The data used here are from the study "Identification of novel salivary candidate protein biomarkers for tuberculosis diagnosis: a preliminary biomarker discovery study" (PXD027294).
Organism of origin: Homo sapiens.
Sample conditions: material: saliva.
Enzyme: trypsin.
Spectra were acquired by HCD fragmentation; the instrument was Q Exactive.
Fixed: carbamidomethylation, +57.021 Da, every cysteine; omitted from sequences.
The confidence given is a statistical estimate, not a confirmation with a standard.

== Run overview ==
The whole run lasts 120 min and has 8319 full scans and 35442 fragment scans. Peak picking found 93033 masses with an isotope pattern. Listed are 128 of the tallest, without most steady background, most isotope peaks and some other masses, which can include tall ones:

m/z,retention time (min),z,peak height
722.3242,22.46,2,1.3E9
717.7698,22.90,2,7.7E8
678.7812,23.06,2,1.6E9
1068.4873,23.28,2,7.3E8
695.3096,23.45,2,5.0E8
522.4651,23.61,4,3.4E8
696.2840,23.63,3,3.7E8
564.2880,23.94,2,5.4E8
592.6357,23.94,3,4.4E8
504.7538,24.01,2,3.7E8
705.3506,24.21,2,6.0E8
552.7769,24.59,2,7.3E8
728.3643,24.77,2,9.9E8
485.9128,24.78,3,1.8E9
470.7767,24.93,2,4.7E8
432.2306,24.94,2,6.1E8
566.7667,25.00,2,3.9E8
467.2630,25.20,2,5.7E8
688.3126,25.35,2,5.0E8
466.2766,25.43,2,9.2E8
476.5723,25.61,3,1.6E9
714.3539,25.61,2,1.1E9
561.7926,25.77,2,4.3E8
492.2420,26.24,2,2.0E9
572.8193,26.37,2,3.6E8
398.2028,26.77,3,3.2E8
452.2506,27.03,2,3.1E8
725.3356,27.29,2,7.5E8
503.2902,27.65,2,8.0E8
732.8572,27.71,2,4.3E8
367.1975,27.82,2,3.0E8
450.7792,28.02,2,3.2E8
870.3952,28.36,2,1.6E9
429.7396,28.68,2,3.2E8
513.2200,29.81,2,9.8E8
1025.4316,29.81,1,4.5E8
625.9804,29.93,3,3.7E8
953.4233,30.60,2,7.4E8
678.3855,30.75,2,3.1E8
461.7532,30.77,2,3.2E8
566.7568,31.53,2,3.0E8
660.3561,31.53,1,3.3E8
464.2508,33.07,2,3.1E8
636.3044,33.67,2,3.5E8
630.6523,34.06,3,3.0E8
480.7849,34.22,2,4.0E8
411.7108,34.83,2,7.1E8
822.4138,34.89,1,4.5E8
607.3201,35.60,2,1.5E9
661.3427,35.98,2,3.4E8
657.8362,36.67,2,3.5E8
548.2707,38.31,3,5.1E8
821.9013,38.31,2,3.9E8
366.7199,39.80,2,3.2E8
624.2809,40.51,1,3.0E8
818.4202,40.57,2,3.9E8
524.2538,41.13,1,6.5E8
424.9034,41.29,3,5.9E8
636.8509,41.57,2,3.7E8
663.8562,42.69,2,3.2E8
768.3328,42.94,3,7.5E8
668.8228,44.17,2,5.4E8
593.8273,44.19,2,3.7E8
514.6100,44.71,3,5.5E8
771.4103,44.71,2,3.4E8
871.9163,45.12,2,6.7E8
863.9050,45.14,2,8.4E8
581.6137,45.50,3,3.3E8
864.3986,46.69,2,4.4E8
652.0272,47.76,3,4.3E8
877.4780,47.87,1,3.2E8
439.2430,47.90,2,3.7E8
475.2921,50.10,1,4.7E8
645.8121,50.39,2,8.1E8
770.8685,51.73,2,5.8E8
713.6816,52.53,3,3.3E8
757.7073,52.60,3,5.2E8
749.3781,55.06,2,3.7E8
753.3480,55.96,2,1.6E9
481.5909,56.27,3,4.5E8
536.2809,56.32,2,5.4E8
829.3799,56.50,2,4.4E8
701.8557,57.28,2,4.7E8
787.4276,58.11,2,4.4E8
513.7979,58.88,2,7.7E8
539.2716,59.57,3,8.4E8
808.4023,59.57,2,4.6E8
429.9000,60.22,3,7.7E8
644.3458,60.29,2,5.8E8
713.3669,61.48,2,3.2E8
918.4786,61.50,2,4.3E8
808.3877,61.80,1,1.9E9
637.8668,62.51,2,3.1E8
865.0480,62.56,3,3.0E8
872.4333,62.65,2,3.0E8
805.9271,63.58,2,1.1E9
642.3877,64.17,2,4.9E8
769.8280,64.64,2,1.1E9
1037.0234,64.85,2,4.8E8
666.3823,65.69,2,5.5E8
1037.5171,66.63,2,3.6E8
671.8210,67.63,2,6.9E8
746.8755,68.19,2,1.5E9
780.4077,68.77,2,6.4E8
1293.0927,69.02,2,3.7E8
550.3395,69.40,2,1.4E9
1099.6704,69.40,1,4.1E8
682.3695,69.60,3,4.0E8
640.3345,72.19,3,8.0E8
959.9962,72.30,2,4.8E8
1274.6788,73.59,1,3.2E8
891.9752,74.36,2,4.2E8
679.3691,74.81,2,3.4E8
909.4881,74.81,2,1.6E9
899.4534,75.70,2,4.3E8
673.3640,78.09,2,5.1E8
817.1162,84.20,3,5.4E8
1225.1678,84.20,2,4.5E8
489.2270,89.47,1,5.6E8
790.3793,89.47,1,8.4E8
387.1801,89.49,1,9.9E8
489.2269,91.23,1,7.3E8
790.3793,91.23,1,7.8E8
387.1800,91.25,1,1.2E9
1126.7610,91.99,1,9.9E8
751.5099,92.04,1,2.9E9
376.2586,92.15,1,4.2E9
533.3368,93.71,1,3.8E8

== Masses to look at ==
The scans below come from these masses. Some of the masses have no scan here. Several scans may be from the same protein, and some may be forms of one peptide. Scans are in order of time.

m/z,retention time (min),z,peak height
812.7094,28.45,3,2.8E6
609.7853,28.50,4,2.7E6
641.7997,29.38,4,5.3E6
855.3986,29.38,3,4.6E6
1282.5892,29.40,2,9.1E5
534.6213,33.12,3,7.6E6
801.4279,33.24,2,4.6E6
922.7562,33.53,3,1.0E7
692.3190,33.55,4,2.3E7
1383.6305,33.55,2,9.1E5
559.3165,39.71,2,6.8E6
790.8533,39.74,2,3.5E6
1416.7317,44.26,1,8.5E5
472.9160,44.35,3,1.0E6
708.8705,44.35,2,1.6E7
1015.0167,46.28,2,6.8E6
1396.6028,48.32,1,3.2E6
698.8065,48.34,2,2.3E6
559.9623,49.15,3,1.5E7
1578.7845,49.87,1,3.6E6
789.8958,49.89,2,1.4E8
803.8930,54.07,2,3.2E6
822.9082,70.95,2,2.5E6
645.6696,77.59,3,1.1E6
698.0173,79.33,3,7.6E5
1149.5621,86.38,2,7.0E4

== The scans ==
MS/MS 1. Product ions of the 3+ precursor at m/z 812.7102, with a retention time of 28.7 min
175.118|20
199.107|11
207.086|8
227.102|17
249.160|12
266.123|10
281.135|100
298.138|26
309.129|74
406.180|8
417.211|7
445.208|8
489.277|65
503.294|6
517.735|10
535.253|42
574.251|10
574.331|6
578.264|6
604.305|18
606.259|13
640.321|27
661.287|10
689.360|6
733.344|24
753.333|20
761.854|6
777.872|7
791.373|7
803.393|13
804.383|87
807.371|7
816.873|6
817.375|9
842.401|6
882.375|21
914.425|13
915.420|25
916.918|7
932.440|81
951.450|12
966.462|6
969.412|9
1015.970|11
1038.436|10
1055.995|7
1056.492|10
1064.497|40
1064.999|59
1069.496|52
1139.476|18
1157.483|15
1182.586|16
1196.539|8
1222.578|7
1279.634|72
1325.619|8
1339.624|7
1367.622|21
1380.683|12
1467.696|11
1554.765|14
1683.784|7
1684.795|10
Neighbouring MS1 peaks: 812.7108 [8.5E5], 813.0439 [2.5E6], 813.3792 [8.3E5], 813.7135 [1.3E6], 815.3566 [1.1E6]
Likeliest peptide: GGGHPEAFESSTPLHQAEDSQVR [0.99]
Protein: Alpha-2-macroglobulin-like protein 1 (A2ML1, A8K2U0)
Fragment ions:
175.118|20 "y1"
199.107|11 "int TP"
207.086|8 "unassigned"
227.102|17 "int PE"
249.160|12 "unassigned"
266.123|10 "int HQ"
281.135|100 "a4"
298.138|26 "int PEA"
309.129|74 "b4"
406.180|8 "b5"
417.211|7 "unassigned"
445.208|8 "int PEAF"
489.277|65 "y4"
503.294|6 "unassigned"
517.735|10 "unassigned"
535.253|42 "y9++"
574.251|10 "int PEAFE"
574.331|6 "unassigned"
578.264|6 "a7"
604.305|18 "y5"
606.259|13 "b7"
640.321|27 "y11++"
661.287|10 "unassigned"
689.360|6 "unassigned"
733.344|24 "y6"
753.333|20 "b8"
761.854|6 "unassigned"
777.872|7 "y14++"
791.373|7 "unassigned"
803.393|13 "unassigned"
804.383|87 "y7"
807.371|7 "unassigned"
816.873|6 "b16++"
817.375|9 "b16++ isotope"
842.401|6 "y15++"
882.375|21 "b9"
914.425|13 "y8-H2O"
915.420|25 "y8-NH3"
916.918|7 "b18++"
932.440|81 "y8"
951.450|12 "y17++"
966.462|6 "unassigned"
969.412|9 "b10"
1015.970|11 "y18++"
1038.436|10 "b11-H2O"
1055.995|7 "y19-NH3++"
1056.492|10 "y19-NH3++ isotope"
1064.497|40 "y19++"
1064.999|59 "y19++ isotope"
1069.496|52 "y9"
1139.476|18 "b12-H2O"
1157.483|15 "b12"
1182.586|16 "y10"
1196.539|8 "unassigned"
1222.578|7 "unassigned"
1279.634|72 "y11"
1325.619|8 "unassigned"
1339.624|7 "a14"
1367.622|21 "b14"
1380.683|12 "y12"
1467.696|11 "y13"
1554.765|14 "y14"
1683.784|7 "y15"
1684.795|10 "y15 isotope"

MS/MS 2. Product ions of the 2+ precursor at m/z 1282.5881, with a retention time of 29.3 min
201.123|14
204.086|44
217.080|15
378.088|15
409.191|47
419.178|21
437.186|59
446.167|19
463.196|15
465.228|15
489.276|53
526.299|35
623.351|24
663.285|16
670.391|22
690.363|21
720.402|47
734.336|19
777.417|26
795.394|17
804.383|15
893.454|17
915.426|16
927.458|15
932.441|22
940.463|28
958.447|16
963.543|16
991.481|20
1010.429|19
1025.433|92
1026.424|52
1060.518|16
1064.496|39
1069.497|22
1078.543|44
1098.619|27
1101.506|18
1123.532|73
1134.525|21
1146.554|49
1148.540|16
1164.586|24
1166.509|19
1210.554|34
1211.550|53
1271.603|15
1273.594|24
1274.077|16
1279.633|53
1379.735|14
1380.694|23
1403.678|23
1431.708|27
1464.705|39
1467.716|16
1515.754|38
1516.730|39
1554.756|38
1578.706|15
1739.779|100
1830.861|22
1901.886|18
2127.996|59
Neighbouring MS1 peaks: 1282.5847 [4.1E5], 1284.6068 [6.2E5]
Relative to scan 1, the neutral mass is about 128.05 Da heavier. Shared peaks include scan 1's y7, y8, y9, y11, y12, y13, y14 and y19++. Moved by the same mass: scan 1's b4 to 437.19 (b6 here), b9 to 1010.43 (b11 here).
Likeliest peptide: GAGGGHPEAFESSTPLHQAEDSQVR [0.90]
Protein: Alpha-2-macroglobulin-like protein 1 (A2ML1, A8K2U0)
Fragment ions:
201.123|14 "unassigned"
204.086|44 "unassigned"
217.080|15 "unassigned"
378.088|15 "unassigned"
409.191|47 "a6"
419.178|21 "b6-H2O"
437.186|59 "b6"
446.167|19 "unassigned"
463.196|15 "unassigned"
465.228|15 "unassigned"
489.276|53 "y4"
526.299|35 "unassigned"
623.351|24 "unassigned"
663.285|16 "b8"
670.391|22 "unassigned"
690.363|21 "unassigned"
720.402|47 "unassigned"
734.336|19 "unassigned"
777.417|26 "unassigned"
795.394|17 "unassigned"
804.383|15 "y7"
893.454|17 "unassigned"
915.426|16 "y8-NH3"
927.458|15 "unassigned"
932.441|22 "y8"
940.463|28 "unassigned"
958.447|16 "unassigned"
963.543|16 "unassigned"
991.481|20 "unassigned"
1010.429|19 "b11"
1025.433|92 "unassigned"
1026.424|52 "unassigned"
1060.518|16 "unassigned"
1064.496|39 "y19++"
1069.497|22 "y9"
1078.543|44 "unassigned"
1098.619|27 "unassigned"
1101.506|18 "unassigned"
1123.532|73 "unassigned"
1134.525|21 "unassigned"
1146.554|49 "unassigned"
1148.540|16 "unassigned"
1164.586|24 "y10-H2O"
1166.509|19 "unassigned"
1210.554|34 "unassigned"
1211.550|53 "unassigned"
1271.603|15 "unassigned"
1273.594|24 "prec-H2O++"
1274.077|16 "prec-NH3++"
1279.633|53 "y11"
1379.735|14 "unassigned"
1380.694|23 "y12"
1403.678|23 "unassigned"
1431.708|27 "unassigned"
1464.705|39 "unassigned"
1467.716|16 "y13"
1515.754|38 "unassigned"
1516.730|39 "unassigned"
1554.756|38 "y14"
1578.706|15 "unassigned"
1739.779|100 "unassigned"
1830.861|22 "y16"
1901.886|18 "y17"
2127.996|59 "y19"

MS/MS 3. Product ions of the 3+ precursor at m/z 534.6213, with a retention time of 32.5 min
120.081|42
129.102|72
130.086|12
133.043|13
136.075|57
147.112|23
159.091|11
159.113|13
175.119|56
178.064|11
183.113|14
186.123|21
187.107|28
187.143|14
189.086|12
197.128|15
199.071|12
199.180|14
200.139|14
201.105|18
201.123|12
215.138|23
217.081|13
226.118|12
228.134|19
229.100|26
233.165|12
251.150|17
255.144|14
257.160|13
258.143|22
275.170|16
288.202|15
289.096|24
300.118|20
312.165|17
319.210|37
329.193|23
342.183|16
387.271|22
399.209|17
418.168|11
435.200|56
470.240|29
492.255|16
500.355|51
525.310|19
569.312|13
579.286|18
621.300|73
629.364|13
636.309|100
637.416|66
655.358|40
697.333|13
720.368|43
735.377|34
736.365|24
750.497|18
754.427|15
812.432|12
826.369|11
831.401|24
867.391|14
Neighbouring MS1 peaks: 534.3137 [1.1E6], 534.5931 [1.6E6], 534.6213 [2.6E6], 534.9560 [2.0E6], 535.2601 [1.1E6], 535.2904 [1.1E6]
Likeliest peptide: GKPMLGAVQVSVCQK [0.99]
Protein: Alpha-2-macroglobulin-like protein 1 (A2ML1, A8K2U0)
Fragment ions:
120.081|42 "unassigned"
129.102|72 "y1-H2O"
130.086|12 "y1-NH3"
133.043|13 "immonium C(cam)"
136.075|57 "unassigned"
147.112|23 "y1"
159.091|11 "unassigned"
159.113|13 "unassigned"
175.119|56 "unassigned"
178.064|11 "unassigned"
183.113|14 "unassigned"
186.123|21 "b2"
187.107|28 "unassigned"
187.143|14 "unassigned"
189.086|12 "unassigned"
197.128|15 "unassigned"
199.071|12 "unassigned"
199.180|14 "unassigned"
200.139|14 "unassigned"
201.105|18 "unassigned"
201.123|12 "unassigned"
215.138|23 "unassigned"
217.081|13 "unassigned"
226.118|12 "unassigned"
228.134|19 "int GAV"
229.100|26 "unassigned"
233.165|12 "unassigned"
251.150|17 "unassigned"
255.144|14 "unassigned"
257.160|13 "y2-H2O"
258.143|22 "y2-NH3"
275.170|16 "y2"
288.202|15 "unassigned"
289.096|24 "unassigned"
300.118|20 "unassigned"
312.165|17 "unassigned"
319.210|37 "unassigned"
329.193|23 "unassigned"
342.183|16 "int PML"
387.271|22 "unassigned"
399.209|17 "unassigned"
418.168|11 "unassigned"
435.200|56 "y3"
470.240|29 "int PMLGA"
492.255|16 "unassigned"
500.355|51 "unassigned"
525.310|19 "unassigned"
569.312|13 "int PMLGAV"
579.286|18 "unassigned"
621.300|73 "y5"
629.364|13 "unassigned"
636.309|100 "unassigned"
637.416|66 "unassigned"
655.358|40 "b7"
697.333|13 "unassigned"
720.368|43 "y6"
735.377|34 "unassigned"
736.365|24 "unassigned"
750.497|18 "unassigned"
754.427|15 "b8"
812.432|12 "unassigned"
826.369|11 "unassigned"
831.401|24 "y7-NH3"
867.391|14 "unassigned"

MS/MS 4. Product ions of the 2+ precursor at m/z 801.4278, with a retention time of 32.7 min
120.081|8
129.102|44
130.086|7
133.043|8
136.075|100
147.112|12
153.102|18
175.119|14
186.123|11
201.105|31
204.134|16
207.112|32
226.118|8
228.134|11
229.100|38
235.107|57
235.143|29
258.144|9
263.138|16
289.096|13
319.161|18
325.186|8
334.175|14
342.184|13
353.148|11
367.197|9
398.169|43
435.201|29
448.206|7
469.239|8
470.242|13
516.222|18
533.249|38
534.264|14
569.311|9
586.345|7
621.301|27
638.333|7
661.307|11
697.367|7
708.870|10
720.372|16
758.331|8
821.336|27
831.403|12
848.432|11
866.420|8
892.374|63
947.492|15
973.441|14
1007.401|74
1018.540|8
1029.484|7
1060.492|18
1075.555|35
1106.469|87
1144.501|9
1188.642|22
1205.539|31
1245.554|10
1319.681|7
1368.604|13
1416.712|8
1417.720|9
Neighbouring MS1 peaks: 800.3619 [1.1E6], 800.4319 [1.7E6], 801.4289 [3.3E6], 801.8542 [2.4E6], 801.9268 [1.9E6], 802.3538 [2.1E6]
Same neutral mass as scan 3, in a different charge state and at about the same time. Recurring here: that scan's b2, y1, y3, y5 and y6.
Likeliest peptide: GKPMLGAVQVSVCQK [0.99]
Protein: Alpha-2-macroglobulin-like protein 1 (A2ML1, A8K2U0)
Fragment ions:
120.081|8 "unassigned"
129.102|44 "y1-H2O"
130.086|7 "y1-NH3"
133.043|8 "immonium C(cam)"
136.075|100 "unassigned"
147.112|12 "y1"
153.102|18 "unassigned"
175.119|14 "unassigned"
186.123|11 "b2"
201.105|31 "unassigned"
204.134|16 "unassigned"
207.112|32 "unassigned"
226.118|8 "unassigned"
228.134|11 "unassigned"
229.100|38 "unassigned"
235.107|57 "unassigned"
235.143|29 "unassigned"
258.144|9 "y2-NH3"
263.138|16 "unassigned"
289.096|13 "unassigned"
319.161|18 "unassigned"
325.186|8 "unassigned"
334.175|14 "unassigned"
342.184|13 "unassigned"
353.148|11 "unassigned"
367.197|9 "unassigned"
398.169|43 "unassigned"
435.201|29 "y3"
448.206|7 "unassigned"
469.239|8 "unassigned"
470.242|13 "unassigned"
516.222|18 "unassigned"
533.249|38 "unassigned"
534.264|14 "y4"
569.311|9 "unassigned"
586.345|7 "unassigned"
621.301|27 "y5"
638.333|7 "b7-NH3"
661.307|11 "unassigned"
697.367|7 "unassigned"
708.870|10 "y13++"
720.372|16 "y6"
758.331|8 "unassigned"
821.336|27 "unassigned"
831.403|12 "y7-NH3"
848.432|11 "y7"
866.420|8 "unassigned"
892.374|63 "unassigned"
947.492|15 "y8"
973.441|14 "unassigned"
1007.401|74 "unassigned"
1018.540|8 "y9"
1029.484|7 "unassigned"
1060.492|18 "unassigned"
1075.555|35 "y10"
1106.469|87 "unassigned"
1144.501|9 "unassigned"
1188.642|22 "y11"
1205.539|31 "unassigned"
1245.554|10 "unassigned"
1319.681|7 "y12"
1368.604|13 "unassigned"
1416.712|8 "y13"
1417.720|9 "y13 isotope"

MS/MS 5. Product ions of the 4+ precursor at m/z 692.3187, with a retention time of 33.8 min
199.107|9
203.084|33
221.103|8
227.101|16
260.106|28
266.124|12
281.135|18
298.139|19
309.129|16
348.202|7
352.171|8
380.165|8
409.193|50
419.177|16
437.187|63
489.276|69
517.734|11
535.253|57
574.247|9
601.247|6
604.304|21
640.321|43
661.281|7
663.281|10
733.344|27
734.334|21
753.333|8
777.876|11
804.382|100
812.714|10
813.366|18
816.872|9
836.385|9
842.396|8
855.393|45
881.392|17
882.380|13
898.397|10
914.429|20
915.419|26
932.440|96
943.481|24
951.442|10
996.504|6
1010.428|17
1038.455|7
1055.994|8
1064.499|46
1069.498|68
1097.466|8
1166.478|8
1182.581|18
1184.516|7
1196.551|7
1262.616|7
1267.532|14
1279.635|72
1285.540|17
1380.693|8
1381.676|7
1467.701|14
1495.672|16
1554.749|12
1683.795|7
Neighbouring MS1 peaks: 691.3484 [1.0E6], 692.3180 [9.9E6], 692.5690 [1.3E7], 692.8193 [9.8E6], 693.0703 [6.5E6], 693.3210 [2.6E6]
Compared with scan 2, the neutral mass is about 202.08 Da heavier. Shared peaks include that scan's y7, y8, y9, y11, y12, y13, y14 and y19++.
Likeliest peptide: AMGAGGGHPEAFESSTPLHQAEDSQVR [0.99]
Protein: Alpha-2-macroglobulin-like protein 1 (A2ML1, A8K2U0)
Fragment ions:
199.107|9 "int TP"
203.084|33 "b2"
221.103|8 "unassigned"
227.101|16 "int PE"
260.106|28 "b3"
266.124|12 "int HQ"
281.135|18 "unassigned"
298.139|19 "int PEA"
309.129|16 "int GGGH"
348.202|7 "int PLH"
352.171|8 "unassigned"
380.165|8 "unassigned"
409.193|50 "unassigned"
419.177|16 "unassigned"
437.187|63 "unassigned"
489.276|69 "y4"
517.734|11 "unassigned"
535.253|57 "y9++"
574.247|9 "int PEAFE"
601.247|6 "unassigned"
604.304|21 "y5"
640.321|43 "y11++"
661.281|7 "int PEAFES"
663.281|10 "unassigned"
733.344|27 "y6"
734.334|21 "unassigned"
753.333|8 "unassigned"
777.876|11 "y14++"
804.382|100 "y7"
812.714|10 "y23+++"
813.366|18 "unassigned"
816.872|9 "unassigned"
836.385|9 "y24+++"
842.396|8 "y15++"
855.393|45 "y25+++"
881.392|17 "unassigned"
882.380|13 "unassigned"
898.397|10 "unassigned"
914.429|20 "y8-H2O"
915.419|26 "y8-NH3"
932.440|96 "y8"
943.481|24 "unassigned"
951.442|10 "y17++"
996.504|6 "unassigned"
1010.428|17 "unassigned"
1038.455|7 "unassigned"
1055.994|8 "unassigned"
1064.499|46 "y19++"
1069.498|68 "y9"
1097.466|8 "unassigned"
1166.478|8 "unassigned"
1182.581|18 "y10"
1184.516|7 "unassigned"
1196.551|7 "unassigned"
1262.616|7 "y11-NH3"
1267.532|14 "unassigned"
1279.635|72 "y11"
1285.540|17 "unassigned"
1380.693|8 "y12"
1381.676|7 "unassigned"
1467.701|14 "y13"
1495.672|16 "unassigned"
1554.749|12 "y14"
1683.795|7 "y15"

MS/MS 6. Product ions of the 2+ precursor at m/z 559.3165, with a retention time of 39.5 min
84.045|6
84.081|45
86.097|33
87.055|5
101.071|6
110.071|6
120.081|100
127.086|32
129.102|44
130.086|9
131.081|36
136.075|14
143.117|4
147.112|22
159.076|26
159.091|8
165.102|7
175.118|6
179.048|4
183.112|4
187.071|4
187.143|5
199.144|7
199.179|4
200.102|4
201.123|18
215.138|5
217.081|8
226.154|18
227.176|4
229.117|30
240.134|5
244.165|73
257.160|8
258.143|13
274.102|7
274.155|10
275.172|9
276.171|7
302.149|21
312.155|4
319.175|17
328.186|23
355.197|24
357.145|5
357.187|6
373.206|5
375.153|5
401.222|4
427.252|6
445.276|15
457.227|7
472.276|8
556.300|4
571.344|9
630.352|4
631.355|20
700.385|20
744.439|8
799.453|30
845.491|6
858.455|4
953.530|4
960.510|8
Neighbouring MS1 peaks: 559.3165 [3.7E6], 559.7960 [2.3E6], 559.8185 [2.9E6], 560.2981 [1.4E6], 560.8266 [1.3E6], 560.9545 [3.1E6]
Likeliest peptide: FK[Carbamyl]VEVVEPK [0.85]; or [Carbamyl]-FKVEVVEPK [0.05]
Protein: Alpha-2-macroglobulin-like protein 1 (A2ML1, A8K2U0)
Fragment ions for the leading candidate:
84.045|6 "immonium E-H2O"
84.081|45 "immonium K-NH3"
86.097|33 "unassigned"
87.055|5 "unassigned"
101.071|6 "unassigned"
110.071|6 "unassigned"
120.081|100 "immonium F"
127.086|32 "unassigned"
129.102|44 "y1-H2O"
130.086|9 "y1-NH3"
131.081|36 "unassigned"
136.075|14 "unassigned"
143.117|4 "unassigned"
147.112|22 "y1"
159.076|26 "unassigned"
159.091|8 "unassigned"
165.102|7 "unassigned"
175.118|6 "unassigned"
179.048|4 "unassigned"
183.112|4 "unassigned"
187.071|4 "unassigned"
187.143|5 "unassigned"
199.144|7 "unassigned"
199.179|4 "unassigned"
200.102|4 "unassigned"
201.123|18 "unassigned"
215.138|5 "unassigned"
217.081|8 "unassigned"
226.154|18 "y2-H2O"
227.176|4 "unassigned"
229.117|30 "unassigned"
240.134|5 "unassigned"
244.165|73 "y2"
257.160|8 "unassigned"
258.143|13 "unassigned"
274.102|7 "unassigned"
274.155|10 "unassigned"
275.172|9 "unassigned"
276.171|7 "unassigned"
302.149|21 "b2-NH3"
312.155|4 "unassigned"
319.175|17 "b2"
328.186|23 "int VEV"
355.197|24 "y3-H2O"
357.145|5 "unassigned"
357.187|6 "unassigned"
373.206|5 "y3"
375.153|5 "unassigned"
401.222|4 "b3-NH3"
427.252|6 "int VEVV"
445.276|15 "unassigned"
457.227|7 "int EVVE"
472.276|8 "y4"
556.300|4 "unassigned"
571.344|9 "y5"
630.352|4 "unassigned"
631.355|20 "unassigned"
700.385|20 "y6"
744.439|8 "unassigned"
799.453|30 "y7"
845.491|6 "unassigned"
858.455|4 "unassigned"
953.530|4 "y8-NH3"
960.510|8 "unassigned"

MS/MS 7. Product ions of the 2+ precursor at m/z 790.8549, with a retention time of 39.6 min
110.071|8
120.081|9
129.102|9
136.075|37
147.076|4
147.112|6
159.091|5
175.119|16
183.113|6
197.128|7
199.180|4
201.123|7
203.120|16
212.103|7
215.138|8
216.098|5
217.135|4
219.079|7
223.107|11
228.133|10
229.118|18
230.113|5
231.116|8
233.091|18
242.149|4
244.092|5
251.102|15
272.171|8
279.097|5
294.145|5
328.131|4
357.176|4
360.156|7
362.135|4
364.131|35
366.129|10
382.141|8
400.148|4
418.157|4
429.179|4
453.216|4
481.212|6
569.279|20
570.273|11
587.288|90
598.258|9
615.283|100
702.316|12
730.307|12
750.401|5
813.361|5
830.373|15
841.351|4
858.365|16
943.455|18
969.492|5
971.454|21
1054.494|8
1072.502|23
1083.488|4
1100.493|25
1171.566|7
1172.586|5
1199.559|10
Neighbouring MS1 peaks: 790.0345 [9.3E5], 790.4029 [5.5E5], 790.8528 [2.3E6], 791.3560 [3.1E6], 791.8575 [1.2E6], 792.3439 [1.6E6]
Likeliest peptide: YSMVELQDPNS[Formyl]NR [0.85]
Protein: Alpha-2-macroglobulin-like protein 1 (A2ML1, A8K2U0)
Fragment ions:
110.071|8 "unassigned"
120.081|9 "unassigned"
129.102|9 "unassigned"
136.075|37 "immonium Y"
147.076|4 "unassigned"
147.112|6 "unassigned"
159.091|5 "unassigned"
175.119|16 "y1"
183.113|6 "unassigned"
197.128|7 "unassigned"
199.180|4 "unassigned"
201.123|7 "int VE-CO"
203.120|16 "int MV-CO"
212.103|7 "int PN"
215.138|8 "unassigned"
216.098|5 "int QD-CO"
217.135|4 "unassigned"
219.079|7 "int SM"
223.107|11 "a2"
228.133|10 "unassigned"
229.118|18 "int VE"
230.113|5 "unassigned"
231.116|8 "int MV"
233.091|18 "b2-H2O"
242.149|4 "int LQ"
244.092|5 "int QD"
251.102|15 "b2"
272.171|8 "unassigned"
279.097|5 "unassigned"
294.145|5 "unassigned"
328.131|4 "unassigned"
357.176|4 "int LQD"
360.156|7 "int MVE"
362.135|4 "unassigned"
364.131|35 "b3-H2O"
366.129|10 "unassigned"
382.141|8 "b3"
400.148|4 "unassigned"
418.157|4 "unassigned"
429.179|4 "unassigned"
453.216|4 "a4"
481.212|6 "b4"
569.279|20 "unassigned"
570.273|11 "unassigned"
587.288|90 "unassigned"
598.258|9 "y5-NH3"
615.283|100 "y5"
702.316|12 "unassigned"
730.307|12 "y6"
750.401|5 "unassigned"
813.361|5 "unassigned"
830.373|15 "unassigned"
841.351|4 "y7-NH3"
858.365|16 "y7"
943.455|18 "unassigned"
969.492|5 "unassigned"
971.454|21 "y8"
1054.494|8 "unassigned"
1072.502|23 "unassigned"
1083.488|4 "unassigned"
1100.493|25 "y9"
1171.566|7 "unassigned"
1172.586|5 "unassigned"
1199.559|10 "y10"

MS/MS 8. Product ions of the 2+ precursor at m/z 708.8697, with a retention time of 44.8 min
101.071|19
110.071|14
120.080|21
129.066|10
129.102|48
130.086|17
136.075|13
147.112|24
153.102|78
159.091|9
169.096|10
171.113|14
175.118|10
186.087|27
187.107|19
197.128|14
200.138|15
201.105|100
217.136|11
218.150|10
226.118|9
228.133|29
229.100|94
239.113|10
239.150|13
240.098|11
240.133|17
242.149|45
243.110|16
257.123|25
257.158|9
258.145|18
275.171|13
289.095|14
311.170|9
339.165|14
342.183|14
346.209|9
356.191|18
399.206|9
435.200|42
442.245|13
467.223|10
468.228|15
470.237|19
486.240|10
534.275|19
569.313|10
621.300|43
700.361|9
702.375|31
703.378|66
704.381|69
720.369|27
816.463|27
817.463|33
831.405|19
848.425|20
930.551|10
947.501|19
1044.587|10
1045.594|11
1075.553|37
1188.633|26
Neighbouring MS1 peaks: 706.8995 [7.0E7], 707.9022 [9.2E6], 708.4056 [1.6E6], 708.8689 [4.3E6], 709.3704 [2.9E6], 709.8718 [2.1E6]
Relative to scan 4, this peptide measures about 185.12 Da lighter. Shared peaks include scan 4's y3, y4, y5, y6, y7, y8, y10 and y11.
Likeliest peptide: PMLGAVQVSVCQK [0.99]
Protein: Alpha-2-macroglobulin-like protein 1 (A2ML1, A8K2U0)
Fragment ions:
101.071|19 "immonium Q"
110.071|14 "unassigned"
120.080|21 "unassigned"
129.066|10 "unassigned"
129.102|48 "y1-H2O"
130.086|17 "y1-NH3"
136.075|13 "unassigned"
147.112|24 "y1"
153.102|78 "unassigned"
159.091|9 "unassigned"
169.096|10 "unassigned"
171.113|14 "unassigned"
175.118|10 "unassigned"
186.087|27 "unassigned"
187.107|19 "unassigned"
197.128|14 "unassigned"
200.138|15 "unassigned"
201.105|100 "a2"
217.136|11 "unassigned"
218.150|10 "unassigned"
226.118|9 "unassigned"
228.133|29 "int GAV"
229.100|94 "b2"
239.113|10 "unassigned"
239.150|13 "unassigned"
240.098|11 "unassigned"
240.133|17 "unassigned"
242.149|45 "int LGA"
243.110|16 "unassigned"
257.123|25 "unassigned"
257.158|9 "y2-H2O"
258.145|18 "y2-NH3"
275.171|13 "y2"
289.095|14 "unassigned"
311.170|9 "unassigned"
339.165|14 "unassigned"
342.183|14 "b3"
346.209|9 "unassigned"
356.191|18 "int GAVQ"
399.206|9 "b4"
435.200|42 "y3"
442.245|13 "a5"
467.223|10 "unassigned"
468.228|15 "unassigned"
470.237|19 "b5"
486.240|10 "unassigned"
534.275|19 "y4"
569.313|10 "b6"
621.300|43 "y5"
700.361|9 "prec-NH3++"
702.375|31 "unassigned"
703.378|66 "unassigned"
704.381|69 "unassigned"
720.369|27 "y6"
816.463|27 "unassigned"
817.463|33 "unassigned"
831.405|19 "y7-NH3"
848.425|20 "y7"
930.551|10 "unassigned"
947.501|19 "y8"
1044.587|10 "unassigned"
1045.594|11 "unassigned"
1075.553|37 "y10"
1188.633|26 "y11"

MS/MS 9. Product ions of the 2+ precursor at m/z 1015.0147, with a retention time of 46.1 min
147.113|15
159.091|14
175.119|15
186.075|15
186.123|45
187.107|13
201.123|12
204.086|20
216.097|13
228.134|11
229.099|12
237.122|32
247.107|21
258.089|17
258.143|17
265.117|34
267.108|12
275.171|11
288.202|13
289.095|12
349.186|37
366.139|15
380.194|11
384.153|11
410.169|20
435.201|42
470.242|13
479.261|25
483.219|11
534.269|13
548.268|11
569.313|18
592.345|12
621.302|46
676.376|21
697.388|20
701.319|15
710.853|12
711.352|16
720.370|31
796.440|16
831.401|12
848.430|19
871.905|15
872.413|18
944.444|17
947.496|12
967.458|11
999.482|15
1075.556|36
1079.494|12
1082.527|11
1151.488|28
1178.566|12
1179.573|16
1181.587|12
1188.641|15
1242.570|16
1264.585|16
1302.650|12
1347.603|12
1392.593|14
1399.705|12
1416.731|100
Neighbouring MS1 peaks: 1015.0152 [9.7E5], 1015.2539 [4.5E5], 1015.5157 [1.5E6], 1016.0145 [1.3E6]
Compared with scan 3, this peptide measures about 427.17 Da heavier. Shared peaks include that scan's y1, y2, y3, y5 and y6. Shifted by that mass: scan 3's b7 to 1082.53 (b10 here).
Likeliest peptide: YTYGKPMLGAVQVSVCQK [0.99]
Protein: Alpha-2-macroglobulin-like protein 1 (A2ML1, A8K2U0)
Fragment ions:
147.113|15 "y1"
159.091|14 "unassigned"
175.119|15 "unassigned"
186.075|15 "unassigned"
186.123|45 "int GK"
187.107|13 "int VS"
201.123|12 "unassigned"
204.086|20 "unassigned"
216.097|13 "unassigned"
228.134|11 "int VQ"
229.099|12 "int PM"
237.122|32 "a2"
247.107|21 "b2-H2O"
258.089|17 "unassigned"
258.143|17 "y2-NH3"
265.117|34 "b2"
267.108|12 "unassigned"
275.171|11 "y2"
288.202|13 "unassigned"
289.095|12 "int CQ"
349.186|37 "int YGK"
366.139|15 "unassigned"
380.194|11 "unassigned"
384.153|11 "unassigned"
410.169|20 "b3-H2O"
435.201|42 "y3"
470.242|13 "int PMLGA"
479.261|25 "unassigned"
483.219|11 "unassigned"
534.269|13 "y4"
548.268|11 "unassigned"
569.313|18 "int PMLGAV"
592.345|12 "unassigned"
621.302|46 "y5"
676.376|21 "unassigned"
697.388|20 "unassigned"
701.319|15 "unassigned"
710.853|12 "unassigned"
711.352|16 "unassigned"
720.370|31 "y6"
796.440|16 "unassigned"
831.401|12 "y7-NH3"
848.430|19 "y7"
871.905|15 "unassigned"
872.413|18 "unassigned"
944.444|17 "unassigned"
947.496|12 "y8"
967.458|11 "unassigned"
999.482|15 "unassigned"
1075.556|36 "y10"
1079.494|12 "unassigned"
1082.527|11 "b10"
1151.488|28 "unassigned"
1178.566|12 "unassigned"
1179.573|16 "unassigned"
1181.587|12 "unassigned"
1188.641|15 "y11"
1242.570|16 "unassigned"
1264.585|16 "unassigned"
1302.650|12 "y12-NH3"
1347.603|12 "unassigned"
1392.593|14 "unassigned"
1399.705|12 "y13-NH3"
1416.731|100 "y13"

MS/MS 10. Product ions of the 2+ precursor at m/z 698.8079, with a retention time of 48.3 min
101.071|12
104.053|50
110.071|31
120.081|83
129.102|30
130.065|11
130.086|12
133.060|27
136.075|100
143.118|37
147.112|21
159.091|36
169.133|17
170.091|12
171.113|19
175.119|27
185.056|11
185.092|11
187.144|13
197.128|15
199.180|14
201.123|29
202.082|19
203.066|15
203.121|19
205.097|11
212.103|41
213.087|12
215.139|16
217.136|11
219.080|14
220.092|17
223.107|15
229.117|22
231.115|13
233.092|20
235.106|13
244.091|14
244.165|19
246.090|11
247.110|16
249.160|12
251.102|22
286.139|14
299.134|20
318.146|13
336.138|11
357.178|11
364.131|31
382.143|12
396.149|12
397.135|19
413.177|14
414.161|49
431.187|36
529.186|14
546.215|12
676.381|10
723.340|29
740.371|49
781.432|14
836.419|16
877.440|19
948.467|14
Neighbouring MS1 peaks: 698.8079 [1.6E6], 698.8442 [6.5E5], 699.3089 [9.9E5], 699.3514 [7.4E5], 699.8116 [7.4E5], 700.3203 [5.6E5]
Against scan 7, this peptide measures about 184.09 Da lighter. Shared peaks include that scan's b2 and b3. Moved by the same mass: that scan's y5 to 431.19 (y4 here), y6 to 546.22 (y5 here).
Likeliest peptide: YSMVELQDPNSN [0.99]
Protein: Alpha-2-macroglobulin-like protein 1 (A2ML1, A8K2U0)
Fragment ions:
101.071|12 "immonium Q"
104.053|50 "immonium M"
110.071|31 "unassigned"
120.081|83 "unassigned"
129.102|30 "unassigned"
130.065|11 "unassigned"
130.086|12 "unassigned"
133.060|27 "y1"
136.075|100 "immonium Y"
143.118|37 "unassigned"
147.112|21 "unassigned"
159.091|36 "unassigned"
169.133|17 "unassigned"
170.091|12 "unassigned"
171.113|19 "unassigned"
175.119|27 "unassigned"
185.056|11 "unassigned"
185.092|11 "unassigned"
187.144|13 "unassigned"
197.128|15 "unassigned"
199.180|14 "unassigned"
201.123|29 "unassigned"
202.082|19 "y2-H2O"
203.066|15 "y2-NH3"
203.121|19 "unassigned"
205.097|11 "unassigned"
212.103|41 "unassigned"
213.087|12 "unassigned"
215.139|16 "unassigned"
217.136|11 "unassigned"
219.080|14 "unassigned"
220.092|17 "y2"
223.107|15 "a2"
229.117|22 "unassigned"
231.115|13 "unassigned"
233.092|20 "b2-H2O"
235.106|13 "unassigned"
244.091|14 "unassigned"
244.165|19 "unassigned"
246.090|11 "unassigned"
247.110|16 "unassigned"
249.160|12 "unassigned"
251.102|22 "b2"
286.139|14 "unassigned"
299.134|20 "int PNS"
318.146|13 "int SMV"
336.138|11 "unassigned"
357.178|11 "int LQD"
364.131|31 "b3-H2O"
382.143|12 "b3"
396.149|12 "unassigned"
397.135|19 "unassigned"
413.177|14 "y4-H2O"
414.161|49 "y4-NH3"
431.187|36 "y4"
529.186|14 "y5-NH3"
546.215|12 "y5"
676.381|10 "unassigned"
723.340|29 "b6"
740.371|49 "unassigned"
781.432|14 "unassigned"
836.419|16 "unassigned"
877.440|19 "unassigned"
948.467|14 "unassigned"

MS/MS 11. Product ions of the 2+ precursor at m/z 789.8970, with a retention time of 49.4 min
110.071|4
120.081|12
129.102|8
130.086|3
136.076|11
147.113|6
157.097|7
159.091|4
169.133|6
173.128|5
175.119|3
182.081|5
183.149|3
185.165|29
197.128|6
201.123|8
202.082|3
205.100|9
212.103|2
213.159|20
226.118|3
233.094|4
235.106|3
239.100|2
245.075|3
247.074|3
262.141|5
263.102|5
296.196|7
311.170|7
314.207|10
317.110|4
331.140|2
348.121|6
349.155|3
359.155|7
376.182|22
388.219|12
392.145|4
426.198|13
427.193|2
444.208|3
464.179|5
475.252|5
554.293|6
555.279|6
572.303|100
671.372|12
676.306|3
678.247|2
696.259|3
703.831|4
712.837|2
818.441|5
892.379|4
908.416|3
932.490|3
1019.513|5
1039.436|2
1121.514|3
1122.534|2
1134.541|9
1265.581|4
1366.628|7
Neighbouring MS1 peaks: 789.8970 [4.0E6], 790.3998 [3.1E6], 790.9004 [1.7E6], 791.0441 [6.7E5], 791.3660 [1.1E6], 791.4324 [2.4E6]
Likeliest peptide: IVTMDSNFVPVNDK [0.99]
Protein: Alpha-2-macroglobulin-like protein 1 (A2ML1, A8K2U0)
Fragment ions:
110.071|4 "unassigned"
120.081|12 "immonium F"
129.102|8 "y1-H2O"
130.086|3 "y1-NH3"
136.076|11 "unassigned"
147.113|6 "y1"
157.097|7 "unassigned"
159.091|4 "unassigned"
169.133|6 "int VP-CO"
173.128|5 "int VT-CO"
175.119|3 "unassigned"
182.081|5 "unassigned"
183.149|3 "unassigned"
185.165|29 "a2"
197.128|6 "int VP"
201.123|8 "int VT"
202.082|3 "int SN"
205.100|9 "int TM-CO"
212.103|2 "unassigned"
213.159|20 "b2"
226.118|3 "unassigned"
233.094|4 "int TM"
235.106|3 "unassigned"
239.100|2 "unassigned"
245.075|3 "unassigned"
247.074|3 "int MD"
262.141|5 "y2"
263.102|5 "unassigned"
296.196|7 "b3-H2O"
311.170|7 "int PVN"
314.207|10 "b3"
317.110|4 "int DSN"
331.140|2 "unassigned"
348.121|6 "int TMD"
349.155|3 "unassigned"
359.155|7 "y3-NH3"
376.182|22 "y3"
388.219|12 "unassigned"
392.145|4 "unassigned"
426.198|13 "int PVND"
427.193|2 "unassigned"
444.208|3 "unassigned"
464.179|5 "int DSNF"
475.252|5 "y4"
554.293|6 "y5-H2O"
555.279|6 "y5-NH3"
572.303|100 "y5"
671.372|12 "y6"
676.306|3 "unassigned"
678.247|2 "unassigned"
696.259|3 "unassigned"
703.831|4 "unassigned"
712.837|2 "unassigned"
818.441|5 "y7"
892.379|4 "unassigned"
908.416|3 "b8"
932.490|3 "y8"
1019.513|5 "y9"
1039.436|2 "unassigned"
1121.514|3 "unassigned"
1122.534|2 "unassigned"
1134.541|9 "y10"
1265.581|4 "y11"
1366.628|7 "y12"

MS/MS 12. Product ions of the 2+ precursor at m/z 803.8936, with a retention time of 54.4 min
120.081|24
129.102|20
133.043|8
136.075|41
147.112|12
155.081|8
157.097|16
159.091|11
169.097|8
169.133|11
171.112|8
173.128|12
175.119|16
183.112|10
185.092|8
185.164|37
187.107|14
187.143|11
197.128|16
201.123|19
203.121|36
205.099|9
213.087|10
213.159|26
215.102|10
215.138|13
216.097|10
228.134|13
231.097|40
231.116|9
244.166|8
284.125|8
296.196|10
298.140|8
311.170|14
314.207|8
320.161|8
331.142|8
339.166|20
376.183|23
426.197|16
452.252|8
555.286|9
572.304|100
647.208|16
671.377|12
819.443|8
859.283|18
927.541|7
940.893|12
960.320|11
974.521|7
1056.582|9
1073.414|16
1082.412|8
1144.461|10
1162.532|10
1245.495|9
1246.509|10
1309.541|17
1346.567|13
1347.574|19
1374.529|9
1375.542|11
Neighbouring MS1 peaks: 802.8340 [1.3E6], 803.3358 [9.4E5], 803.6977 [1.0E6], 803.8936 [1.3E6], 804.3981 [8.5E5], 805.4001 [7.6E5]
Compared with scan 11, the neutral mass is about 27.99 Da heavier. Shared peaks include scan 11's b2, b3, y1, y3, y5 and y6. Shifted by that mass: that scan's y10 to 1162.53.
Likeliest peptide: IVTMDS[Formyl]NFVPVNDK [0.85]
Protein: Alpha-2-macroglobulin-like protein 1 (A2ML1, A8K2U0)
Fragment ions:
120.081|24 "immonium F"
129.102|20 "y1-H2O"
133.043|8 "unassigned"
136.075|41 "unassigned"
147.112|12 "y1"
155.081|8 "unassigned"
157.097|16 "unassigned"
159.091|11 "unassigned"
169.097|8 "unassigned"
169.133|11 "unassigned"
171.112|8 "unassigned"
173.128|12 "unassigned"
175.119|16 "unassigned"
183.112|10 "unassigned"
185.092|8 "unassigned"
185.164|37 "a2"
187.107|14 "unassigned"
187.143|11 "unassigned"
197.128|16 "unassigned"
201.123|19 "unassigned"
203.121|36 "unassigned"
205.099|9 "unassigned"
213.087|10 "unassigned"
213.159|26 "b2"
215.102|10 "unassigned"
215.138|13 "unassigned"
216.097|10 "unassigned"
228.134|13 "unassigned"
231.097|40 "unassigned"
231.116|9 "unassigned"
244.166|8 "unassigned"
284.125|8 "unassigned"
296.196|10 "b3-H2O"
298.140|8 "unassigned"
311.170|14 "int PVN"
314.207|8 "b3"
320.161|8 "unassigned"
331.142|8 "unassigned"
339.166|20 "unassigned"
376.183|23 "y3"
426.197|16 "int PVND"
452.252|8 "unassigned"
555.286|9 "unassigned"
572.304|100 "y5"
647.208|16 "unassigned"
671.377|12 "y6"
819.443|8 "unassigned"
859.283|18 "unassigned"
927.541|7 "unassigned"
940.893|12 "unassigned"
960.320|11 "unassigned"
974.521|7 "unassigned"
1056.582|9 "unassigned"
1073.414|16 "unassigned"
1082.412|8 "unassigned"
1144.461|10 "unassigned"
1162.532|10 "y10"
1245.495|9 "unassigned"
1246.509|10 "unassigned"
1309.541|17 "unassigned"
1346.567|13 "unassigned"
1347.574|19 "unassigned"
1374.529|9 "unassigned"
1375.542|11 "unassigned"

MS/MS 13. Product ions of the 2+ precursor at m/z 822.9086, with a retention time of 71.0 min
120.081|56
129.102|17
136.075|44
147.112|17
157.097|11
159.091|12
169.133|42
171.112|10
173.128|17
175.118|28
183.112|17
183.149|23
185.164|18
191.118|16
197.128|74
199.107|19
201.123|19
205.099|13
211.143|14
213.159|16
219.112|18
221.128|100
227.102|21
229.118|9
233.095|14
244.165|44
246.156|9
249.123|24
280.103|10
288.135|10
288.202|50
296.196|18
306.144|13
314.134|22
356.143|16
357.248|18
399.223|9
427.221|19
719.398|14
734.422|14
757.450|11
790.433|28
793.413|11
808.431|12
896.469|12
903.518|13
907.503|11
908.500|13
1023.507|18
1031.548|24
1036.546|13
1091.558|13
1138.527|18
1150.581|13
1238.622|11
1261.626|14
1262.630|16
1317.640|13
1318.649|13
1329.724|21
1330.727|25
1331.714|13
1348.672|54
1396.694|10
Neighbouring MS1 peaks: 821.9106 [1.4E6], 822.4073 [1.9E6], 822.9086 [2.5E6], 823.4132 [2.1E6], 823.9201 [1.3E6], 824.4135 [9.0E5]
Likeliest peptide: TFGTFS[Formyl]VEEYVLPK [0.70]
Protein: Alpha-2-macroglobulin-like protein 1 (A2ML1, A8K2U0), if the peptide is right
Fragment ions:
120.081|56 "immonium F"
129.102|17 "y1-H2O"
136.075|44 "immonium Y"
147.112|17 "y1"
157.097|11 "unassigned"
159.091|12 "unassigned"
169.133|42 "unassigned"
171.112|10 "unassigned"
173.128|17 "unassigned"
175.118|28 "unassigned"
183.112|17 "unassigned"
183.149|23 "unassigned"
185.164|18 "unassigned"
191.118|16 "unassigned"
197.128|74 "unassigned"
199.107|19 "unassigned"
201.123|19 "unassigned"
205.099|13 "unassigned"
211.143|14 "unassigned"
213.159|16 "unassigned"
219.112|18 "unassigned"
221.128|100 "a2"
227.102|21 "unassigned"
229.118|9 "unassigned"
233.095|14 "unassigned"
244.165|44 "y2"
246.156|9 "unassigned"
249.123|24 "b2"
280.103|10 "unassigned"
288.135|10 "b3-H2O"
288.202|50 "unassigned"
296.196|18 "unassigned"
306.144|13 "b3"
314.134|22 "unassigned"
356.143|16 "unassigned"
357.248|18 "y3"
399.223|9 "unassigned"
427.221|19 "unassigned"
719.398|14 "unassigned"
734.422|14 "unassigned"
757.450|11 "unassigned"
790.433|28 "unassigned"
793.413|11 "unassigned"
808.431|12 "unassigned"
896.469|12 "unassigned"
903.518|13 "unassigned"
907.503|11 "unassigned"
908.500|13 "unassigned"
1023.507|18 "unassigned"
1031.548|24 "unassigned"
1036.546|13 "unassigned"
1091.558|13 "y9"
1138.527|18 "unassigned"
1150.581|13 "unassigned"
1238.622|11 "y10"
1261.626|14 "unassigned"
1262.630|16 "unassigned"
1317.640|13 "unassigned"
1318.649|13 "unassigned"
1329.724|21 "unassigned"
1330.727|25 "unassigned"
1331.714|13 "unassigned"
1348.672|54 "unassigned"
1396.694|10 "y12"

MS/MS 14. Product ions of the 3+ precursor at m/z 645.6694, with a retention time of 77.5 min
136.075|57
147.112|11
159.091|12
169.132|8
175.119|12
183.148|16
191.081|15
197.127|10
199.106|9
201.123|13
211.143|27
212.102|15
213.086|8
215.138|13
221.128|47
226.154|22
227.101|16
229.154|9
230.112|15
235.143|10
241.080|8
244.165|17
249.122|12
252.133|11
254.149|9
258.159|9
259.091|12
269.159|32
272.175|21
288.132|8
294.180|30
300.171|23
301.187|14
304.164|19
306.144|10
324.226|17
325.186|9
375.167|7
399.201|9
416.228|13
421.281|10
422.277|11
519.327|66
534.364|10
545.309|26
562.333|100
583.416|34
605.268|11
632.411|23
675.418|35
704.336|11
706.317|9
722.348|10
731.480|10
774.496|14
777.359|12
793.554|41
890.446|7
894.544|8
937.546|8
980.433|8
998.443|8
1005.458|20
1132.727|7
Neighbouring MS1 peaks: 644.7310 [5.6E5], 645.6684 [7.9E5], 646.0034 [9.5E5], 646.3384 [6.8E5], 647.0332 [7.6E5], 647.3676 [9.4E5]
Likeliest peptide: unassigned

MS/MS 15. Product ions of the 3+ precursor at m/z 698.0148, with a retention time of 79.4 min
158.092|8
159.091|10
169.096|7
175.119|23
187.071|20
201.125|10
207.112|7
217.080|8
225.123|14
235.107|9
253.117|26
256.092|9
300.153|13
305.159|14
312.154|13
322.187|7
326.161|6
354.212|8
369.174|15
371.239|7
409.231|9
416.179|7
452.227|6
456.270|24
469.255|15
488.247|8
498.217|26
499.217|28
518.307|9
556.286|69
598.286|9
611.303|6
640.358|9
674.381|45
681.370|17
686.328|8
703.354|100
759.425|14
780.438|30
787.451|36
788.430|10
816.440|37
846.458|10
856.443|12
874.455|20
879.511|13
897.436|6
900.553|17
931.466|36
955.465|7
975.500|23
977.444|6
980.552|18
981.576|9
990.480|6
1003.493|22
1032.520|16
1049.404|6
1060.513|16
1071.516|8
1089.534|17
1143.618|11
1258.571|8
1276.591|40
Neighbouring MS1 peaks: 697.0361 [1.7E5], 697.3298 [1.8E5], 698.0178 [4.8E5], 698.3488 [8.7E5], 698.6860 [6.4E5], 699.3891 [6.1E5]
Likeliest peptide: IWRPSFSEGTDLFSFFR [0.99]
Protein: Alpha-2-macroglobulin-like protein 1 (A2ML1, A8K2U0)
Fragment ions:
158.092|8 "y1-NH3"
159.091|10 "immonium W"
169.096|7 "unassigned"
175.119|23 "y1"
187.071|20 "int EG"
201.125|10 "unassigned"
207.112|7 "int SF-CO"
217.080|8 "int SE"
225.123|14 "unassigned"
235.107|9 "int SF"
253.117|26 "unassigned"
256.092|9 "unassigned"
300.153|13 "unassigned"
305.159|14 "y2-NH3"
312.154|13 "unassigned"
322.187|7 "y2"
326.161|6 "unassigned"
354.212|8 "unassigned"
369.174|15 "unassigned"
371.239|7 "unassigned"
409.231|9 "unassigned"
416.179|7 "unassigned"
452.227|6 "y3-NH3"
456.270|24 "b3"
469.255|15 "y3"
488.247|8 "unassigned"
498.217|26 "unassigned"
499.217|28 "unassigned"
518.307|9 "unassigned"
556.286|69 "y4"
598.286|9 "unassigned"
611.303|6 "unassigned"
640.358|9 "b5"
674.381|45 "unassigned"
681.370|17 "unassigned"
686.328|8 "y5-NH3"
703.354|100 "y5"
759.425|14 "unassigned"
780.438|30 "unassigned"
787.451|36 "unassigned"
788.430|10 "unassigned"
816.440|37 "y6"
846.458|10 "a7"
856.443|12 "b7-H2O"
874.455|20 "b7"
879.511|13 "unassigned"
897.436|6 "unassigned"
900.553|17 "unassigned"
931.466|36 "y7"
955.465|7 "unassigned"
975.500|23 "a8"
977.444|6 "unassigned"
980.552|18 "unassigned"
981.576|9 "unassigned"
990.480|6 "unassigned"
1003.493|22 "b8"
1032.520|16 "y8"
1049.404|6 "unassigned"
1060.513|16 "b9"
1071.516|8 "y9-H2O"
1089.534|17 "y9"
1143.618|11 "unassigned"
1258.571|8 "unassigned"
1276.591|40 "b11"

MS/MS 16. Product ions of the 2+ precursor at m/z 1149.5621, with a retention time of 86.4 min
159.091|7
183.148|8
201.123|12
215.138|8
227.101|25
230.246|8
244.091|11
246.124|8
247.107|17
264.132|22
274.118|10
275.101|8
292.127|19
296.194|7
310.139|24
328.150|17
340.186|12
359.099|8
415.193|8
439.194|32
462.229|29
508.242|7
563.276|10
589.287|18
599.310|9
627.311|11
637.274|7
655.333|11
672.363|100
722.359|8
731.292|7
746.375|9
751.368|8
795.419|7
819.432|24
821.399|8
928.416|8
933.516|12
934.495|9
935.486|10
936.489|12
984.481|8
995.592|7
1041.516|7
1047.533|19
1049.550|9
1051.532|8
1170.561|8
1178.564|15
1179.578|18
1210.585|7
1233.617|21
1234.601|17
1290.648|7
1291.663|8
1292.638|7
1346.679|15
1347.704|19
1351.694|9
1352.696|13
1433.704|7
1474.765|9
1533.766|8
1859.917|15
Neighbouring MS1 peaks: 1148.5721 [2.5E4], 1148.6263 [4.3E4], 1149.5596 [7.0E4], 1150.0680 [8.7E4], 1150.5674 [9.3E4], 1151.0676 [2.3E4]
Likeliest peptide: QYFPETWLWDLFPIGNSGK [0.90]
Protein: Alpha-2-macroglobulin-like protein 1 (A2ML1, A8K2U0)
Fragment ions:
159.091|7 "immonium W"
183.148|8 "unassigned"
201.123|12 "unassigned"
215.138|8 "unassigned"
227.101|25 "unassigned"
230.246|8 "unassigned"
244.091|11 "unassigned"
246.124|8 "unassigned"
247.107|17 "unassigned"
264.132|22 "a2"
274.118|10 "b2-H2O"
275.101|8 "b2-NH3"
292.127|19 "b2"
296.194|7 "unassigned"
310.139|24 "int PET-H2O"
328.150|17 "int PET"
340.186|12 "unassigned"
359.099|8 "unassigned"
415.193|8 "int LWD"
439.194|32 "b3"
462.229|29 "y5"
508.242|7 "unassigned"
563.276|10 "unassigned"
589.287|18 "unassigned"
599.310|9 "unassigned"
627.311|11 "int PETWL"
637.274|7 "unassigned"
655.333|11 "y7-NH3"
672.363|100 "y7"
722.359|8 "unassigned"
731.292|7 "unassigned"
746.375|9 "unassigned"
751.368|8 "unassigned"
795.419|7 "unassigned"
819.432|24 "y8"
821.399|8 "unassigned"
928.416|8 "unassigned"
933.516|12 "unassigned"
934.495|9 "unassigned"
935.486|10 "unassigned"
936.489|12 "unassigned"
984.481|8 "unassigned"
995.592|7 "unassigned"
1041.516|7 "unassigned"
1047.533|19 "y10"
1049.550|9 "unassigned"
1051.532|8 "unassigned"
1170.561|8 "unassigned"
1178.564|15 "unassigned"
1179.578|18 "unassigned"
1210.585|7 "unassigned"
1233.617|21 "y11"
1234.601|17 "unassigned"
1290.648|7 "unassigned"
1291.663|8 "unassigned"
1292.638|7 "unassigned"
1346.679|15 "unassigned"
1347.704|19 "unassigned"
1351.694|9 "unassigned"
1352.696|13 "unassigned"
1433.704|7 "unassigned"
1474.765|9 "unassigned"
1533.766|8 "unassigned"
1859.917|15 "y16"

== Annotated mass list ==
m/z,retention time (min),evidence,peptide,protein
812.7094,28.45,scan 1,GGGHPEAFESSTPLHQAEDSQVR,A2ML1
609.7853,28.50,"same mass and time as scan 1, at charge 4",GGGHPEAFESSTPLHQAEDSQVR,A2ML1
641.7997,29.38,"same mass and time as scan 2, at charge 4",GAGGGHPEAFESSTPLHQAEDSQVR,A2ML1
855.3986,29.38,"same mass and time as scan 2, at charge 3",GAGGGHPEAFESSTPLHQAEDSQVR,A2ML1
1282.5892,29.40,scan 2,GAGGGHPEAFESSTPLHQAEDSQVR,A2ML1
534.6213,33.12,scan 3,GKPMLGAVQVSVCQK,A2ML1
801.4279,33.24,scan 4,GKPMLGAVQVSVCQK,A2ML1
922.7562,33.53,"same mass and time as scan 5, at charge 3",AMGAGGGHPEAFESSTPLHQAEDSQVR,A2ML1
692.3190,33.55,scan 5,AMGAGGGHPEAFESSTPLHQAEDSQVR,A2ML1
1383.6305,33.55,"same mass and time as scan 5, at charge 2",AMGAGGGHPEAFESSTPLHQAEDSQVR,A2ML1
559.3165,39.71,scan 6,FK[Carbamyl]VEVVEPK (site uncertain),A2ML1
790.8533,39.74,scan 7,YSMVELQDPNS[Formyl]NR,A2ML1
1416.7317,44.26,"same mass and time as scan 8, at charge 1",PMLGAVQVSVCQK,A2ML1
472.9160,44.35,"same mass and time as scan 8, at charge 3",PMLGAVQVSVCQK,A2ML1
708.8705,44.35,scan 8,PMLGAVQVSVCQK,A2ML1
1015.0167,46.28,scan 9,YTYGKPMLGAVQVSVCQK,A2ML1
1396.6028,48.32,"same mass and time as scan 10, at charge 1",YSMVELQDPNSN,A2ML1
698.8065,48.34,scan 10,YSMVELQDPNSN,A2ML1
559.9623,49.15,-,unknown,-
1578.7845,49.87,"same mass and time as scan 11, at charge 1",IVTMDSNFVPVNDK,A2ML1
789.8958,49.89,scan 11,IVTMDSNFVPVNDK,A2ML1
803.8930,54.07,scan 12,IVTMDS[Formyl]NFVPVNDK,A2ML1
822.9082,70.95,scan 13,TFGTFS[Formyl]VEEYVLPK (uncertain),"A2ML1, if the peptide is right"
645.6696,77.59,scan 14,unknown,-
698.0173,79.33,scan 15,IWRPSFSEGTDLFSFFR,A2ML1
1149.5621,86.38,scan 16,QYFPETWLWDLFPIGNSGK,A2ML1

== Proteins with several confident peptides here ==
- Scans 1, 2, 3, 4, 5, 6, 7, 8, 9, 10, 11, 12, 15 and 16: 12 peptides of Alpha-2-macroglobulin-like protein 1 (A2ML1, A8K2U0). These scans cover residues 141-167, 219-227, 244-261, 660-676 and 704-749 of its 1454 residues. Scan 13 may belong here too.